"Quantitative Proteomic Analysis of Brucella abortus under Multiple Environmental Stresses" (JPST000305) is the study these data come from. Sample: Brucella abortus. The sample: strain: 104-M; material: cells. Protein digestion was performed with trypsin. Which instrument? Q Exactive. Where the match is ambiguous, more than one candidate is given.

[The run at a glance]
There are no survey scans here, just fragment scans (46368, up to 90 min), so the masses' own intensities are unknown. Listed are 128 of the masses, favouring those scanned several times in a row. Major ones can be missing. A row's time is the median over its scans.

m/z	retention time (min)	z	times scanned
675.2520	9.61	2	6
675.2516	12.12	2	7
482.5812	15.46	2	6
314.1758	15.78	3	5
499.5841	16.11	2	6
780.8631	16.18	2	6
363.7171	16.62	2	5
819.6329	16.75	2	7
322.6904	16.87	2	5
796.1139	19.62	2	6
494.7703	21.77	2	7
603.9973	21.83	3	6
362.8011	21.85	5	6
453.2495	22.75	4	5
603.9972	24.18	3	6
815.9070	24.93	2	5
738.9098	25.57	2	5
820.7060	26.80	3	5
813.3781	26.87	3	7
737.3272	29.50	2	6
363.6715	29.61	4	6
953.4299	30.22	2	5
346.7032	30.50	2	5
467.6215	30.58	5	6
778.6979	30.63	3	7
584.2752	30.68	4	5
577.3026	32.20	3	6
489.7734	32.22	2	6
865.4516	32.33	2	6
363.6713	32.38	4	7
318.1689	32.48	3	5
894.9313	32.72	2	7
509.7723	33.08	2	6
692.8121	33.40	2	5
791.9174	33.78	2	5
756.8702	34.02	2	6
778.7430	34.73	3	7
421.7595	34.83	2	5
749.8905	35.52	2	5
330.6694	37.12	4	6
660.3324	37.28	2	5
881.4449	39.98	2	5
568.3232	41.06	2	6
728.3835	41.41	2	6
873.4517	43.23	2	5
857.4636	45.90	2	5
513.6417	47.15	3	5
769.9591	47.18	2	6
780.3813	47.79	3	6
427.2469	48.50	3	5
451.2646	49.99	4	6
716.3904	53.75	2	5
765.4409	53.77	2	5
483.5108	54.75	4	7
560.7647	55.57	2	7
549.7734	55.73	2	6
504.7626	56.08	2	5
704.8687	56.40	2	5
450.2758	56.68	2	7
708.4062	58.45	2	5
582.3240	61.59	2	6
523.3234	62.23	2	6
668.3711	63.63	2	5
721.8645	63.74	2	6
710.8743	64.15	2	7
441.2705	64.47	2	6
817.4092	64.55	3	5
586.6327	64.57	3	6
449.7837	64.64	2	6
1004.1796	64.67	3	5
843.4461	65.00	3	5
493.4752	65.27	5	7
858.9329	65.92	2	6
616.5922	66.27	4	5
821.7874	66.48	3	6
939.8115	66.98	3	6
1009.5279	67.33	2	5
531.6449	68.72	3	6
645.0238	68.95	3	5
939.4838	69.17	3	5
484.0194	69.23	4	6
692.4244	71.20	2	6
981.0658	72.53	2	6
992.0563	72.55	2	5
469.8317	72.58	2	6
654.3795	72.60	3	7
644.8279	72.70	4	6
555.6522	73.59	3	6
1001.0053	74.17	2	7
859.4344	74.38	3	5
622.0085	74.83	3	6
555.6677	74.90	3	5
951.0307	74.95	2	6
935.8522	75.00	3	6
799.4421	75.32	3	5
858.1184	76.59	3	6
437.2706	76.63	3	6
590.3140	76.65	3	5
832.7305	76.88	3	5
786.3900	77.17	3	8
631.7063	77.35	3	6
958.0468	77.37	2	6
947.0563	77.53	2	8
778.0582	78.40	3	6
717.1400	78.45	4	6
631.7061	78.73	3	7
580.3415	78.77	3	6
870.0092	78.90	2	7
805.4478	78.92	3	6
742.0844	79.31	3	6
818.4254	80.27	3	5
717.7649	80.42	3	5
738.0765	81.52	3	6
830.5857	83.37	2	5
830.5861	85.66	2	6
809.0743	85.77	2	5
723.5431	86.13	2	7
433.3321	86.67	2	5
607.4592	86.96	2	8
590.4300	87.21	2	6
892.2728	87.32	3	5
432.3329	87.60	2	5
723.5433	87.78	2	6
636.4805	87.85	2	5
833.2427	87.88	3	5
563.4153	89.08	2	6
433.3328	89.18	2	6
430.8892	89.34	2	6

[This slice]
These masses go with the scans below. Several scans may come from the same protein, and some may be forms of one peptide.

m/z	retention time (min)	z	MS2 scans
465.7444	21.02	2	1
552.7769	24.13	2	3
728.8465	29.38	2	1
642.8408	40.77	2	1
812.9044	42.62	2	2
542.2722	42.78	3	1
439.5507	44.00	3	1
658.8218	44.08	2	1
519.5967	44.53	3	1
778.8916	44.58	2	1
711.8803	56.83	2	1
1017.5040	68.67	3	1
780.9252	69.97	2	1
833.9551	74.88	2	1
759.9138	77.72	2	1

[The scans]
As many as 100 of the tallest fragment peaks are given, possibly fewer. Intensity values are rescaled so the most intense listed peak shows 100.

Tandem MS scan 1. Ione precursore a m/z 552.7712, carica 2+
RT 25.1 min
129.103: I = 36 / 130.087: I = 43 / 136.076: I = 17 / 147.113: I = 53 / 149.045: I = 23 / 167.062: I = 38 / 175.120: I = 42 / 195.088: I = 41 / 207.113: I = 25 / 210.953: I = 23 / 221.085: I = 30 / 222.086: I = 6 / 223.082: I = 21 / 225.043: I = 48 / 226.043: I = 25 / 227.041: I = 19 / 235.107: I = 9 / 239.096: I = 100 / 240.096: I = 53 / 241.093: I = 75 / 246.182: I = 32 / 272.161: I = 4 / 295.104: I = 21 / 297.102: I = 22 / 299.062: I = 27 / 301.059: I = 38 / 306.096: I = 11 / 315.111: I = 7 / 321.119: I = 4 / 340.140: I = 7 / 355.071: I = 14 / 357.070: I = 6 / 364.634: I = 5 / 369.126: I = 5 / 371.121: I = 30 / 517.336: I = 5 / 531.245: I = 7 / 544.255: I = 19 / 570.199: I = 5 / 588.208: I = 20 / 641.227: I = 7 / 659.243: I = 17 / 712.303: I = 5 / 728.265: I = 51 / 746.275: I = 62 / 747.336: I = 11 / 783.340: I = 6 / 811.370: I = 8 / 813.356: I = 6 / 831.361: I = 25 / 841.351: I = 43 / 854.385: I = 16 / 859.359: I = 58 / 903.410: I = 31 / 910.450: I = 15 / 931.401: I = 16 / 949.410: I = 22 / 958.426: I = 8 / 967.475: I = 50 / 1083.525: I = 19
Candidates:
- HGYDDASLVK (confident)
Labelled peaks: 147.113 [y1]; 246.182 [y2]; 517.336 [y5]; 910.450 [y8]; 967.475 [y9]; 195.088 [b2]; 588.208 [b5]; 659.243 [b6]; 746.275 [b7]; 859.359 [b8]; 958.426 [b9]; 129.103 [y1-H2O]; 130.087 [y1-NH3]; 340.140 [b3-H2O]; 570.199 [b5-H2O]; 641.227 [b6-H2O]; 321.119 [b6-H2O++]; 728.265 [b7-H2O]; 364.634 [b7-H2O++]; 841.351 [b8-H2O]; 831.361 [a8]; 544.255 [precursor-NH3++]; 272.161 [int(ASL)]; 136.076 [Imm-Y]

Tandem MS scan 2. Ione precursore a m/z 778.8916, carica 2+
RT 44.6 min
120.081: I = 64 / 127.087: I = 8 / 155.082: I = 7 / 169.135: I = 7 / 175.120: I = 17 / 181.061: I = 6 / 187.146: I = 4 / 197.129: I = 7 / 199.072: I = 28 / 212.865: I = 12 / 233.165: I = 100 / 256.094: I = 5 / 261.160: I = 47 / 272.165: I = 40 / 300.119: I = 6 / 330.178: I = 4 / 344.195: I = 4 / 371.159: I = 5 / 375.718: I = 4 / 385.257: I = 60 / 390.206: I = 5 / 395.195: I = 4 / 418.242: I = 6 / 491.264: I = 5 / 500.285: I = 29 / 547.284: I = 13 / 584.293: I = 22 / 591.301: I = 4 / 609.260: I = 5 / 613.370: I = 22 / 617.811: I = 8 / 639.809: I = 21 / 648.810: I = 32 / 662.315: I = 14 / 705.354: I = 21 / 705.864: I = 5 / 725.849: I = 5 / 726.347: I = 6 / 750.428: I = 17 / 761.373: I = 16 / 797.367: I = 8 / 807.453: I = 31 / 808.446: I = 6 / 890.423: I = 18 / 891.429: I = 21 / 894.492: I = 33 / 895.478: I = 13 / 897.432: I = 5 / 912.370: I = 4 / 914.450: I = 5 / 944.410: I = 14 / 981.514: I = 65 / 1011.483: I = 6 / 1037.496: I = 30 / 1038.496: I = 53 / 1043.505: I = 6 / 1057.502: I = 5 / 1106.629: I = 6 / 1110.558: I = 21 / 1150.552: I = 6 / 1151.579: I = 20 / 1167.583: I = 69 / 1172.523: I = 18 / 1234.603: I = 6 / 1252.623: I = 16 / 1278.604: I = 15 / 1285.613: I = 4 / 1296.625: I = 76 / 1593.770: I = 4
Candidates:
- FLEGESSGHIDLPR (confident)
Labelled peaks: 175.120 [y1]; 385.257 [y3]; 500.285 [y4]; 613.370 [y5]; 750.428 [y6]; 807.453 [y7]; 894.492 [y8]; 981.514 [y9]; 491.264 [y9++]; 1110.558 [y10]; 1167.583 [y11]; 584.293 [y11++]; 1296.625 [y12]; 648.810 [y12++]; 705.354 [y13++]; 261.160 [b2]; 390.206 [b3]; 944.410 [b9]; 1057.502 [b10]; 1172.523 [b11]; 1285.613 [b12]; 1150.552 [y11-NH3]; 1278.604 [y12-H2O]; 639.809 [y12-H2O++]; 233.165 [a2]; 120.081 [Imm-F]

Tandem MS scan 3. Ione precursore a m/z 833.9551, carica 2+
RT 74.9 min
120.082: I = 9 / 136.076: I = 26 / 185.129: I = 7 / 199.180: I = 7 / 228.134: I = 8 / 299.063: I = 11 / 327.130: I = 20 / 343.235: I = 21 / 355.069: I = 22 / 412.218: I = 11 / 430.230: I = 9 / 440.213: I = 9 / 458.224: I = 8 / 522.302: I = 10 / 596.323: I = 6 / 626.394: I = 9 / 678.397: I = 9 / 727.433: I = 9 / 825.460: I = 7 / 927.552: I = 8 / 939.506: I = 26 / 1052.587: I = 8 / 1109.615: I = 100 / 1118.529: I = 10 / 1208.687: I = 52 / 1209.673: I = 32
Candidates:
- ETGGLVGLNFGVSFLR as its M+1 isotope (fairly confident)
Labelled peaks: 522.302 [y4]; 678.397 [y6]; 825.460 [y7]; 939.506 [y8]; 1052.587 [y9]; 1109.615 [y10]; 1208.687 [y11]; 458.224 [b5]; 596.323 [y11-NH3++]; 327.130 [b4-H2O]; 440.213 [b5-H2O]; 430.230 [a5]; 228.134 [int(LN)]; 120.082 [Imm-F]

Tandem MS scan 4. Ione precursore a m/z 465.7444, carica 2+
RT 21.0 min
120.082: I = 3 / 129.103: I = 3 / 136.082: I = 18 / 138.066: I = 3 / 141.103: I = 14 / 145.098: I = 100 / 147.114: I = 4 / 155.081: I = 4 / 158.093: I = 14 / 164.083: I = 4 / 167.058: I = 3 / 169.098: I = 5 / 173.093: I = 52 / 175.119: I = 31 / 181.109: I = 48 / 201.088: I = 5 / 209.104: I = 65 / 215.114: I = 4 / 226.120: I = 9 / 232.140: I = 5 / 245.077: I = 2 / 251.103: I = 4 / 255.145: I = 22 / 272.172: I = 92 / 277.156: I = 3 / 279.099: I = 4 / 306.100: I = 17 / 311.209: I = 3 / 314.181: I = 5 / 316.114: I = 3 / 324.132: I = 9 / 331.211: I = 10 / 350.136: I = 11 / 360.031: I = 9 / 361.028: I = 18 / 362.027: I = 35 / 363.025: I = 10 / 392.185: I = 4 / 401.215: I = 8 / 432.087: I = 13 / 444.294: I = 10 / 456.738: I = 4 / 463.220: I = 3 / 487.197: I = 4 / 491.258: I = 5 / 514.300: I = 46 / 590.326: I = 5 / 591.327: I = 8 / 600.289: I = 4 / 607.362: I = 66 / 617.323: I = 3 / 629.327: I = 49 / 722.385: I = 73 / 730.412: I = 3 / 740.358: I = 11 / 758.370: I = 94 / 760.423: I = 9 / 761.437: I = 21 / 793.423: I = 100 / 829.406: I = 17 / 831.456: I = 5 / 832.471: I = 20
Candidates:
- HADYIVGR (confident)
Labelled peaks: 175.119 [y1]; 232.140 [y2]; 331.211 [y3]; 444.294 [y4]; 607.362 [y5]; 722.385 [y6]; 793.423 [y7]; 209.104 [b2]; 324.132 [b3]; 487.197 [b4]; 600.289 [b5]; 158.093 [y1-NH3]; 215.114 [y2-NH3]; 314.181 [y3-NH3]; 590.326 [y5-NH3]; 181.109 [a2]; 456.738 [precursor-H2O++]; 350.136 [int(ADY)]; 392.185 [int(DYI)]; 463.220 [int(ADYI)]
Further peaks fit a co-eluting peptide: TAEDLEPR, 2+, precursor 465.73. Ions: 173.093 [b2]; 272.172 [y2]; 401.215 [y3]; 514.300 [y4]; 629.327 [y5]; 758.370 [y6]; 829.406 [y7]

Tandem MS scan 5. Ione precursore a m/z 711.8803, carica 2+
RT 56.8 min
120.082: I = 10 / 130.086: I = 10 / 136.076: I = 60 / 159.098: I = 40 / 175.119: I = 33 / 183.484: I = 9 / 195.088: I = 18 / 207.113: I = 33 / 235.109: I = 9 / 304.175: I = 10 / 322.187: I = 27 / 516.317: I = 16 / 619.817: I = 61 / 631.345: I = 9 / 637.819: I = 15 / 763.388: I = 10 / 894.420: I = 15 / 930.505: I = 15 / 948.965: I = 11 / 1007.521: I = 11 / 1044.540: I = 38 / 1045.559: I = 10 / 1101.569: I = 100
Candidates:
- LAHGNWIDVLER (confident)
Labelled peaks: 175.119 [y1]; 516.317 [y4]; 631.345 [y5]; 930.505 [y7]; 1044.540 [y8]; 1101.569 [y9]; 619.817 [y10++]; 322.187 [b3]; 304.175 [b3-H2O]; 195.088 [int(HG)]

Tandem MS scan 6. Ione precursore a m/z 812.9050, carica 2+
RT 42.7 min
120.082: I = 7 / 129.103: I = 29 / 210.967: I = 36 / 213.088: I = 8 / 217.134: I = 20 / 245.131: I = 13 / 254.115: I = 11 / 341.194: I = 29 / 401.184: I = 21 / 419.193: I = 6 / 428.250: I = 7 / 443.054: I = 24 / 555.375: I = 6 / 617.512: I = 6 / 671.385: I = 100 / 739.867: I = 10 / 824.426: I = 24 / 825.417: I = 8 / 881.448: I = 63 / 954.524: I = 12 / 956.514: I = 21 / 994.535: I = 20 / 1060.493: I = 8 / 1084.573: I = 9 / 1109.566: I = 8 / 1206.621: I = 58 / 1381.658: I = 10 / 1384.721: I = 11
Candidates:
- FPSSPDIGPGLTDHGK (fairly confident)
Labelled peaks: 341.194 [y3]; 824.426 [y8]; 881.448 [y9]; 994.535 [y10]; 1109.566 [y11]; 1206.621 [y12]; 245.131 [b2]; 419.193 [b4]; 129.103 [y1-H2O]; 401.184 [b4-H2O]; 217.134 [a2]; 213.088 [int(PD)]; 120.082 [Imm-F]
Further peaks fit a co-eluting peptide: LKGEIQGIDPGAGLTR, 2+, precursor 812.96. Ions: 428.250 [b4]; 671.385 [y7]; 954.524 [b9]; 956.514 [y10]; 1084.573 [y11]

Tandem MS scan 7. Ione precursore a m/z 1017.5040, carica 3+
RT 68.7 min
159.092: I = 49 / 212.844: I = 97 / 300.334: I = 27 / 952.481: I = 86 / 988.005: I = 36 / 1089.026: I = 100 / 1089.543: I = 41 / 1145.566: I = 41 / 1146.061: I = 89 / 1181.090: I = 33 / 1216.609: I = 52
Candidates:
- GFWDIAALSDAPLVASHSNAHVLC(cam)QQSR (tentative)
Labelled peaks: 952.481 [y17++]; 988.005 [y18++]; 1089.026 [y20++]; 1145.566 [y21++]; 1181.090 [y22++]; 1216.609 [y23++]; 159.092 [Imm-W]; 1146.061 [y21++ 13C]

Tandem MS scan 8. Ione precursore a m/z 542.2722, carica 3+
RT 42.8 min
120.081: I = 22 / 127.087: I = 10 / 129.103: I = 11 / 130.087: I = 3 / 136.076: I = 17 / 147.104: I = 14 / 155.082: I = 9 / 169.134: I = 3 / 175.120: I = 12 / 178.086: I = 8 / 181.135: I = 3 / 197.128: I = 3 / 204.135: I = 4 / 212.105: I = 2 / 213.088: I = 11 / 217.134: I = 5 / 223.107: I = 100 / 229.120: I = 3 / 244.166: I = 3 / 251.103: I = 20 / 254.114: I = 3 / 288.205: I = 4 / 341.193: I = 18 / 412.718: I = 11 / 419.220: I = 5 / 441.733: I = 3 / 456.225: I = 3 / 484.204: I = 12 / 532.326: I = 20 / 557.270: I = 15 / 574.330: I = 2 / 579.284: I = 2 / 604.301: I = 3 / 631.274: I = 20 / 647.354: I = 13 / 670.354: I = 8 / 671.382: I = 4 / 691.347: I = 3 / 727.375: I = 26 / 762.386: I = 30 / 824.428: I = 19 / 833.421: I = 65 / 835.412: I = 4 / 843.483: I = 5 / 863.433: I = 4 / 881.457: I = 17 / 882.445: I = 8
Same neutral mass as scan 6, in a different charge state and at about the same time. Shared peaks include that scan's y3, y8 and y9.
Candidates:
- FPSSPDIGPGLTDHGK (confident)
Labelled peaks: 204.135 [y2]; 341.193 [y3]; 456.225 [y4]; 557.270 [y5]; 670.354 [y6]; 727.375 [y7]; 824.428 [y8]; 412.718 [y8++]; 881.457 [y9]; 631.274 [b6]; 129.103 [y1-H2O]; 130.087 [y1-NH3]; 863.433 [y9-H2O]; 217.134 [a2]; 212.105 [int(GPG)]; 484.204 [int(PSSPD)]; 120.081 [Imm-F]

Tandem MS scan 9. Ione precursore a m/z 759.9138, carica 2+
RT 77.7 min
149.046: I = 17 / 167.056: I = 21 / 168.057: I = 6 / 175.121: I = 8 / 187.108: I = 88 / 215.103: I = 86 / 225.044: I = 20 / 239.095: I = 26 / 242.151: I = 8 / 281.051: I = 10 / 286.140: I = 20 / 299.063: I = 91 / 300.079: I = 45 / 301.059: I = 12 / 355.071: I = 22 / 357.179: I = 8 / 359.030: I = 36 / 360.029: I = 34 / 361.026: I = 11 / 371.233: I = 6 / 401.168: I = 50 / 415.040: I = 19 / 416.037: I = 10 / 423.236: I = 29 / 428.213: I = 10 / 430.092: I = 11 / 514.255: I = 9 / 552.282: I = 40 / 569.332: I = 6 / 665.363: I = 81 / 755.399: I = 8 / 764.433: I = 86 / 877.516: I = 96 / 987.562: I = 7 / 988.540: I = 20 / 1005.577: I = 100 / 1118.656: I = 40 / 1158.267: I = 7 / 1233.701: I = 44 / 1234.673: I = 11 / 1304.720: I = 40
Candidates:
- DVADLQLVIETFR (confident)
Labelled peaks: 175.121 [y1]; 423.236 [y3]; 552.282 [y4]; 665.363 [y5]; 764.433 [y6]; 877.516 [y7]; 1005.577 [y8]; 1118.656 [y9]; 1233.701 [y10]; 1304.720 [y11]; 215.103 [b2]; 286.140 [b3]; 401.168 [b4]; 514.255 [b5]; 755.399 [b7]; 987.562 [y8-H2O]; 988.540 [y8-NH3]; 187.108 [a2]; 242.151 [int(LQ)]; 357.179 [int(DLQ)]; 428.213 [int(ADLQ)]

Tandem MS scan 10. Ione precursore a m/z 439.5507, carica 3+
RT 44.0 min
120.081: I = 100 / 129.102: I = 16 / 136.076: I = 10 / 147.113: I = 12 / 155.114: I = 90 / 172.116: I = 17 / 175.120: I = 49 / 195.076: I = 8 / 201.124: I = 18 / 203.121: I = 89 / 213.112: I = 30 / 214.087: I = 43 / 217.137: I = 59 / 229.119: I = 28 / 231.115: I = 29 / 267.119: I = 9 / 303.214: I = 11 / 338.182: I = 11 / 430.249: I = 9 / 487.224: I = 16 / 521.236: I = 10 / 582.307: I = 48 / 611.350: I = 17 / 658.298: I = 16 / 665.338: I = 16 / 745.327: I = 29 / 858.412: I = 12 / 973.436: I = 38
Candidates:
- VMIDLSHMNEK (confident)
Labelled peaks: 147.113 [y1]; 521.236 [y4]; 658.298 [y5]; 745.327 [y6]; 858.412 [y7]; 973.436 [y8]; 487.224 [y8++]; 231.115 [b2]; 129.102 [y1-H2O]; 203.121 [a2]; 338.182 [int(LSH)]

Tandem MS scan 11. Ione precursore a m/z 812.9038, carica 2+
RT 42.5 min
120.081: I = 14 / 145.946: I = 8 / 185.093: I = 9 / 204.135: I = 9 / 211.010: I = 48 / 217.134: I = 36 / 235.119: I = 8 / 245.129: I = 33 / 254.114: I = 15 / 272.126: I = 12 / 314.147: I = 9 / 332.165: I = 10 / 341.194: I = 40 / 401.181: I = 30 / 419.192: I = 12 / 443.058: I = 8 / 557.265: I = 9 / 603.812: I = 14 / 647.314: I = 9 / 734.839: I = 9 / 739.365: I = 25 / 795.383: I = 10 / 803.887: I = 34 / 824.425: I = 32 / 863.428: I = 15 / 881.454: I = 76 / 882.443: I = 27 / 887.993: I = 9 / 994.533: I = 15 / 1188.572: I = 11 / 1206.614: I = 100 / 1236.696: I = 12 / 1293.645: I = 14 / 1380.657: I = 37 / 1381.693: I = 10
The same neutral mass as scan 8, at another charge and at about the same time. Recurring here: that scan's y2, y3, y5, y8 and y9.
Candidates:
- FPSSPDIGPGLTDHGK (confident)
Labelled peaks: 204.135 [y2]; 341.194 [y3]; 557.265 [y5]; 824.425 [y8]; 881.454 [y9]; 994.533 [y10]; 1206.614 [y12]; 603.812 [y12++]; 1293.645 [y13]; 647.314 [y13++]; 1380.657 [y14]; 739.365 [y15++]; 245.129 [b2]; 332.165 [b3]; 419.192 [b4]; 863.428 [y9-H2O]; 314.147 [b3-H2O]; 401.181 [b4-H2O]; 217.134 [a2]; 803.887 [precursor-H2O++]; 185.093 [int(PS)]; 254.114 [int(PSS-H2O)]; 272.126 [int(PSS)]; 120.081 [Imm-F]

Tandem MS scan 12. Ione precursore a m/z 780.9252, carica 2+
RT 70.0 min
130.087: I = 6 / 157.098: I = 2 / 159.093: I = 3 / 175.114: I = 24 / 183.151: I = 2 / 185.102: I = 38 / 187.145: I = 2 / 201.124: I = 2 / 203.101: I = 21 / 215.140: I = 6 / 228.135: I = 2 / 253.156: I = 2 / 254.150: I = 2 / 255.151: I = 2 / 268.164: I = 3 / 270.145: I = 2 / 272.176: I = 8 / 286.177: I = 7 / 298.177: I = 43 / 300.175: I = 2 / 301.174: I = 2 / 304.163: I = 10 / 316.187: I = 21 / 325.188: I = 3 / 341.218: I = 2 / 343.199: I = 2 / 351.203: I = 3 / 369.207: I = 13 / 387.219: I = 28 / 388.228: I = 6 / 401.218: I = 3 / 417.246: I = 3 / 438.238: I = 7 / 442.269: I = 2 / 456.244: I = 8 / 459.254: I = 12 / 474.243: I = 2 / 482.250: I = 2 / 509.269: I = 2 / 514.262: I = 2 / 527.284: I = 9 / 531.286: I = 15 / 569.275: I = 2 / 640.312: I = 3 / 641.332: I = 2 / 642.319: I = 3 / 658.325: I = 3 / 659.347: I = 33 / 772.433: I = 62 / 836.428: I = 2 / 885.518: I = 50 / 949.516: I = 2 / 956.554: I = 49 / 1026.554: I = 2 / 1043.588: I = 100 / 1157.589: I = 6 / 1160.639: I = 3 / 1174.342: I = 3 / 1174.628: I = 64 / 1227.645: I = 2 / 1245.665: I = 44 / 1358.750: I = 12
Candidates:
- TTLAMSAILQNIER (confident)
Labelled peaks: 304.163 [y2]; 417.246 [y3]; 531.286 [y4]; 659.347 [y5]; 772.433 [y6]; 885.518 [y7]; 956.554 [y8]; 1043.588 [y9]; 1174.628 [y10]; 1245.665 [y11]; 1358.750 [y12]; 203.101 [b2]; 316.187 [b3]; 514.262 [y4-NH3]; 641.332 [y5-H2O]; 642.319 [y5-NH3]; 1026.554 [y9-NH3]; 1227.645 [y11-H2O]; 298.177 [b3-H2O]; 658.325 [b7-H2O]; 187.145 [int(TL-CO)]; 215.140 [int(TL)]; 228.135 [int(NI)]; 268.164 [int(TLA-H2O)]; 286.177 [int(TLA)]

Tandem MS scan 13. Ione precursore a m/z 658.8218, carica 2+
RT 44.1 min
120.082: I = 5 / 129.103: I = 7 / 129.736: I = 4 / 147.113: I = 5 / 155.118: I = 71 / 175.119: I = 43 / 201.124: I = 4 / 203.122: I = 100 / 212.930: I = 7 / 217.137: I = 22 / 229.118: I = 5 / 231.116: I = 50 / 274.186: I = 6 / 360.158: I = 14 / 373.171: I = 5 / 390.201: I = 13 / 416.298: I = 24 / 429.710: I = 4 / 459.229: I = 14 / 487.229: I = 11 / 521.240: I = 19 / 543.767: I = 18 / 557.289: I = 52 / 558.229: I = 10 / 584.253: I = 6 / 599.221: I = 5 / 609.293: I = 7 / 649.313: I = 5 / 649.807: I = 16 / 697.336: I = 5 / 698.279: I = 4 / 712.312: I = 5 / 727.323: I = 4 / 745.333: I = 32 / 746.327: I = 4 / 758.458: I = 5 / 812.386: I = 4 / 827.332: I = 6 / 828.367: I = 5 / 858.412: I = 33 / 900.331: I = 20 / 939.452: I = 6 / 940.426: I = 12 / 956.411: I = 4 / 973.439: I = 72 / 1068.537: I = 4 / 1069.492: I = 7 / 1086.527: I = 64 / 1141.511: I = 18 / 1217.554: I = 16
The same neutral mass as scan 10, in a different charge state and at about the same time. Shared peaks include scan 10's b2, y1, y4, y6, y7, y8 and y8++.
Candidates:
- VMIDLSHMNEK (confident)
Labelled peaks: 147.113 [y1]; 390.201 [y3]; 521.240 [y4]; 745.333 [y6]; 373.171 [y6++]; 858.412 [y7]; 429.710 [y7++]; 973.439 [y8]; 487.229 [y8++]; 1086.527 [y9]; 543.767 [y9++]; 1217.554 [y10]; 609.293 [y10++]; 231.116 [b2]; 459.229 [b4]; 129.103 [y1-H2O]; 727.323 [y6-H2O]; 956.411 [y8-NH3]; 1069.492 [y9-NH3]; 203.122 [a2]; 649.807 [precursor-H2O++]; 201.124 [int(LS)]; 229.118 [int(ID)]; 360.158 [int(MID)]

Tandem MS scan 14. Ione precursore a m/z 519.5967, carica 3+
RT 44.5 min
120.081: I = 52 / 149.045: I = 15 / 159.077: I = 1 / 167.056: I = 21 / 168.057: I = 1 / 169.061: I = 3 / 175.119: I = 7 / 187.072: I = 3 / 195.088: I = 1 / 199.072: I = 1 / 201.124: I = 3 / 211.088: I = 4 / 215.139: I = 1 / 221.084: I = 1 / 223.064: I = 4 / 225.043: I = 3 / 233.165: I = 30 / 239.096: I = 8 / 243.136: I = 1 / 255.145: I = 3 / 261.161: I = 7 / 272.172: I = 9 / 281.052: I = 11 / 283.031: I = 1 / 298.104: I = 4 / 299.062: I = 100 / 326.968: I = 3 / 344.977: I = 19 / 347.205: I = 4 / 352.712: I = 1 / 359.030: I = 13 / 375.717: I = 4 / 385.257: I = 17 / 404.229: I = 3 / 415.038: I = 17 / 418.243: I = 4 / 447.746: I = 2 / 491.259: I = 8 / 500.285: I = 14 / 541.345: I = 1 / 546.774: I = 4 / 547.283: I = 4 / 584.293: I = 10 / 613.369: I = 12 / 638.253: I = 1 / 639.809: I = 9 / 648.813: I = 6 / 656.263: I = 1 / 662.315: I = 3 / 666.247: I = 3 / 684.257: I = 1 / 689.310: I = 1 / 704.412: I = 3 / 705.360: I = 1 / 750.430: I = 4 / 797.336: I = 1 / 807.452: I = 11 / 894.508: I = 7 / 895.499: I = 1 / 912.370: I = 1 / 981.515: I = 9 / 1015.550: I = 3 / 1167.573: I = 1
The same neutral mass as scan 2, at another charge and at about the same time. The peaks in common include scan 2's y6, y7, y9, y9++, y11, y11++, y12++ and y13++.
Candidates:
- FLEGESSGHIDLPR (confident)
Labelled peaks: 175.119 [y1]; 272.172 [y2]; 385.257 [y3]; 500.285 [y4]; 613.369 [y5]; 750.430 [y6]; 375.717 [y6++]; 807.452 [y7]; 404.229 [y7++]; 447.746 [y8++]; 981.515 [y9]; 491.259 [y9++]; 1167.573 [y11]; 584.293 [y11++]; 648.813 [y12++]; 705.360 [y13++]; 261.161 [b2]; 255.145 [y2-NH3]; 546.774 [y10-H2O++]; 639.809 [y12-H2O++]; 233.165 [a2]; 159.077 [int(EG-CO)]; 169.061 [int(EG-H2O)]; 187.072 [int(EG)]; 195.088 [int(GH)]; 215.139 [int(LE-CO)]; 243.136 [int(LE)]; 120.081 [Imm-F]

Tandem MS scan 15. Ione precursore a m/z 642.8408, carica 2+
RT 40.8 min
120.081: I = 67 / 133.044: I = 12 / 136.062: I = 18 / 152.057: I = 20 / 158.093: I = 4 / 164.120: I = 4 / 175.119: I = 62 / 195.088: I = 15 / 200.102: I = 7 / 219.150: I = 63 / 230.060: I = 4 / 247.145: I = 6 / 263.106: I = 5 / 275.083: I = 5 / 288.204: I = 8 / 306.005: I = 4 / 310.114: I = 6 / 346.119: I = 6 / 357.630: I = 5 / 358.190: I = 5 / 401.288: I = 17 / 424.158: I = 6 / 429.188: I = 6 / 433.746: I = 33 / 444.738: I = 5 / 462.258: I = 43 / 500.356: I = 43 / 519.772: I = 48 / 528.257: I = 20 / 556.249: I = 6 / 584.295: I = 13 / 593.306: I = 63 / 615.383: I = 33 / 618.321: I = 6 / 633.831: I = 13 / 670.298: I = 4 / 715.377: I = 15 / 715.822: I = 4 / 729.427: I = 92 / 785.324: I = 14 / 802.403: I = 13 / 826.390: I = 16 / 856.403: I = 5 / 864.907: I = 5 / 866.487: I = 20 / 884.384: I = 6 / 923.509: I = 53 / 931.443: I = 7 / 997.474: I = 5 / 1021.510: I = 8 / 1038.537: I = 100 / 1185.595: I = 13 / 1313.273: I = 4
Candidates:
- VFDGHNDVLLR (confident)
Labelled peaks: 175.119 [y1]; 288.204 [y2]; 401.288 [y3]; 500.356 [y4]; 615.383 [y5]; 729.427 [y6]; 866.487 [y7]; 433.746 [y7++]; 923.509 [y8]; 462.258 [y8++]; 1038.537 [y9]; 519.772 [y9++]; 1185.595 [y10]; 593.306 [y10++]; 247.145 [b2]; 556.249 [b5]; 670.298 [b6]; 785.324 [b7]; 884.384 [b8]; 997.474 [b9]; 158.093 [y1-NH3]; 1021.510 [y9-NH3]; 584.295 [y10-H2O++]; 219.150 [a2]; 528.257 [a5]; 856.403 [a8]; 633.831 [precursor-H2O++]; 195.088 [int(GH)]; 263.106 [int(FD)]; 310.114 [int(DGH)]; 424.158 [int(DGHN)]; 120.081 [Imm-F]

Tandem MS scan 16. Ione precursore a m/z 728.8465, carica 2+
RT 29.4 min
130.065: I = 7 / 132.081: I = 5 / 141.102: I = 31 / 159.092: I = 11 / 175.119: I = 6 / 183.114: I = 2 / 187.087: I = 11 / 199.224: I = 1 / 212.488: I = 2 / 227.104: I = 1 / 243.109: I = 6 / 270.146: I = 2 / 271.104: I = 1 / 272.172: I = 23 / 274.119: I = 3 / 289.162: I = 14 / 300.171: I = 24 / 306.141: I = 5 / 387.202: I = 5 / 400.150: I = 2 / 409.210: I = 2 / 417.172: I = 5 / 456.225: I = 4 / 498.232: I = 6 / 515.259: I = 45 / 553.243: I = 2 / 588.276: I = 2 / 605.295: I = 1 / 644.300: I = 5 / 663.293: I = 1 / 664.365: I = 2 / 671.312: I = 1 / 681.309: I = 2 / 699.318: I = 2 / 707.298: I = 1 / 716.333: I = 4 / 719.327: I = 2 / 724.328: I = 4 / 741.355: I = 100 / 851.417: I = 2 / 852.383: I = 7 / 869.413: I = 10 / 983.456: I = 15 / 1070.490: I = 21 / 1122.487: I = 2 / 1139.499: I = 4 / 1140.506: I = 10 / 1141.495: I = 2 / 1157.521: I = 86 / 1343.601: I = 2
Candidates:
- LWSSNQPEPENR (confident)
Labelled peaks: 175.119 [y1]; 289.162 [y2]; 515.259 [y4]; 644.300 [y5]; 741.355 [y6]; 869.413 [y7]; 983.456 [y8]; 1070.490 [y9]; 1157.521 [y10]; 1343.601 [y11]; 300.171 [b2]; 387.202 [b3]; 588.276 [b5]; 716.333 [b6]; 498.232 [y4-NH3]; 724.328 [y6-NH3]; 852.383 [y7-NH3]; 1139.499 [y10-H2O]; 663.293 [y11-H2O++]; 456.225 [b4-H2O]; 699.318 [b6-NH3]; 227.104 [int(PE)]; 243.109 [int(NQ)]; 274.119 [int(WS)]; 417.172 [int(SSNQ)]; 159.092 [Imm-W]

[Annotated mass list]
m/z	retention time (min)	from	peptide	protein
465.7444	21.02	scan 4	HADYIVGR	Renal dipeptidase family protein (Q578E5)
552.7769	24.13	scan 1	HGYDDASLVK	Renal dipeptidase family protein (Q578E5)
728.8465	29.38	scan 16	LWSSNQPEPENR	Renal dipeptidase family protein (Q578E5)
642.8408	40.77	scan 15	VFDGHNDVLLR	Renal dipeptidase family protein (Q578E5)
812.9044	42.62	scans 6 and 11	FPSSPDIGPGLTDHGK	Renal dipeptidase family protein (Q578E5)
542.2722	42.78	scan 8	FPSSPDIGPGLTDHGK	Renal dipeptidase family protein (Q578E5)
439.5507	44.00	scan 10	VMIDLSHMNEK	Renal dipeptidase family protein (Q578E5)
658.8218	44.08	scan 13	VMIDLSHMNEK	Renal dipeptidase family protein (Q578E5)
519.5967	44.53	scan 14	FLEGESSGHIDLPR	Renal dipeptidase family protein (Q578E5)
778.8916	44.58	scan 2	FLEGESSGHIDLPR	Renal dipeptidase family protein (Q578E5)
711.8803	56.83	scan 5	LAHGNWIDVLER	Renal dipeptidase family protein (Q578E5)
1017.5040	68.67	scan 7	GFWDIAALSDAPLVASHSNAHVLC(cam)QQSR (uncertain)	Renal dipeptidase family protein (Q578E5), if the peptide is right
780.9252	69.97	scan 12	TTLAMSAILQNIER	Renal dipeptidase family protein (Q578E5)
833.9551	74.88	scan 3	ETGGLVGLNFGVSFLR as its M+1 isotope	Renal dipeptidase family protein (Q578E5)
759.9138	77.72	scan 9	DVADLQLVIETFR	Renal dipeptidase family protein (Q578E5)

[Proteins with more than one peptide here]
- Scans 1, 2, 3, 4, 5, 6, 8, 9, 10, 11, 12, 13, 14, 15 and 16: 11 peptides of Renal dipeptidase family protein (BruAb2_0572, Q578E5). These scans cover residues 9-45, 84-97, 169-184, 195-205, 245-260, 277-284, 307-319 and 321-342 of its 346 residues. Scan 7 may belong here too.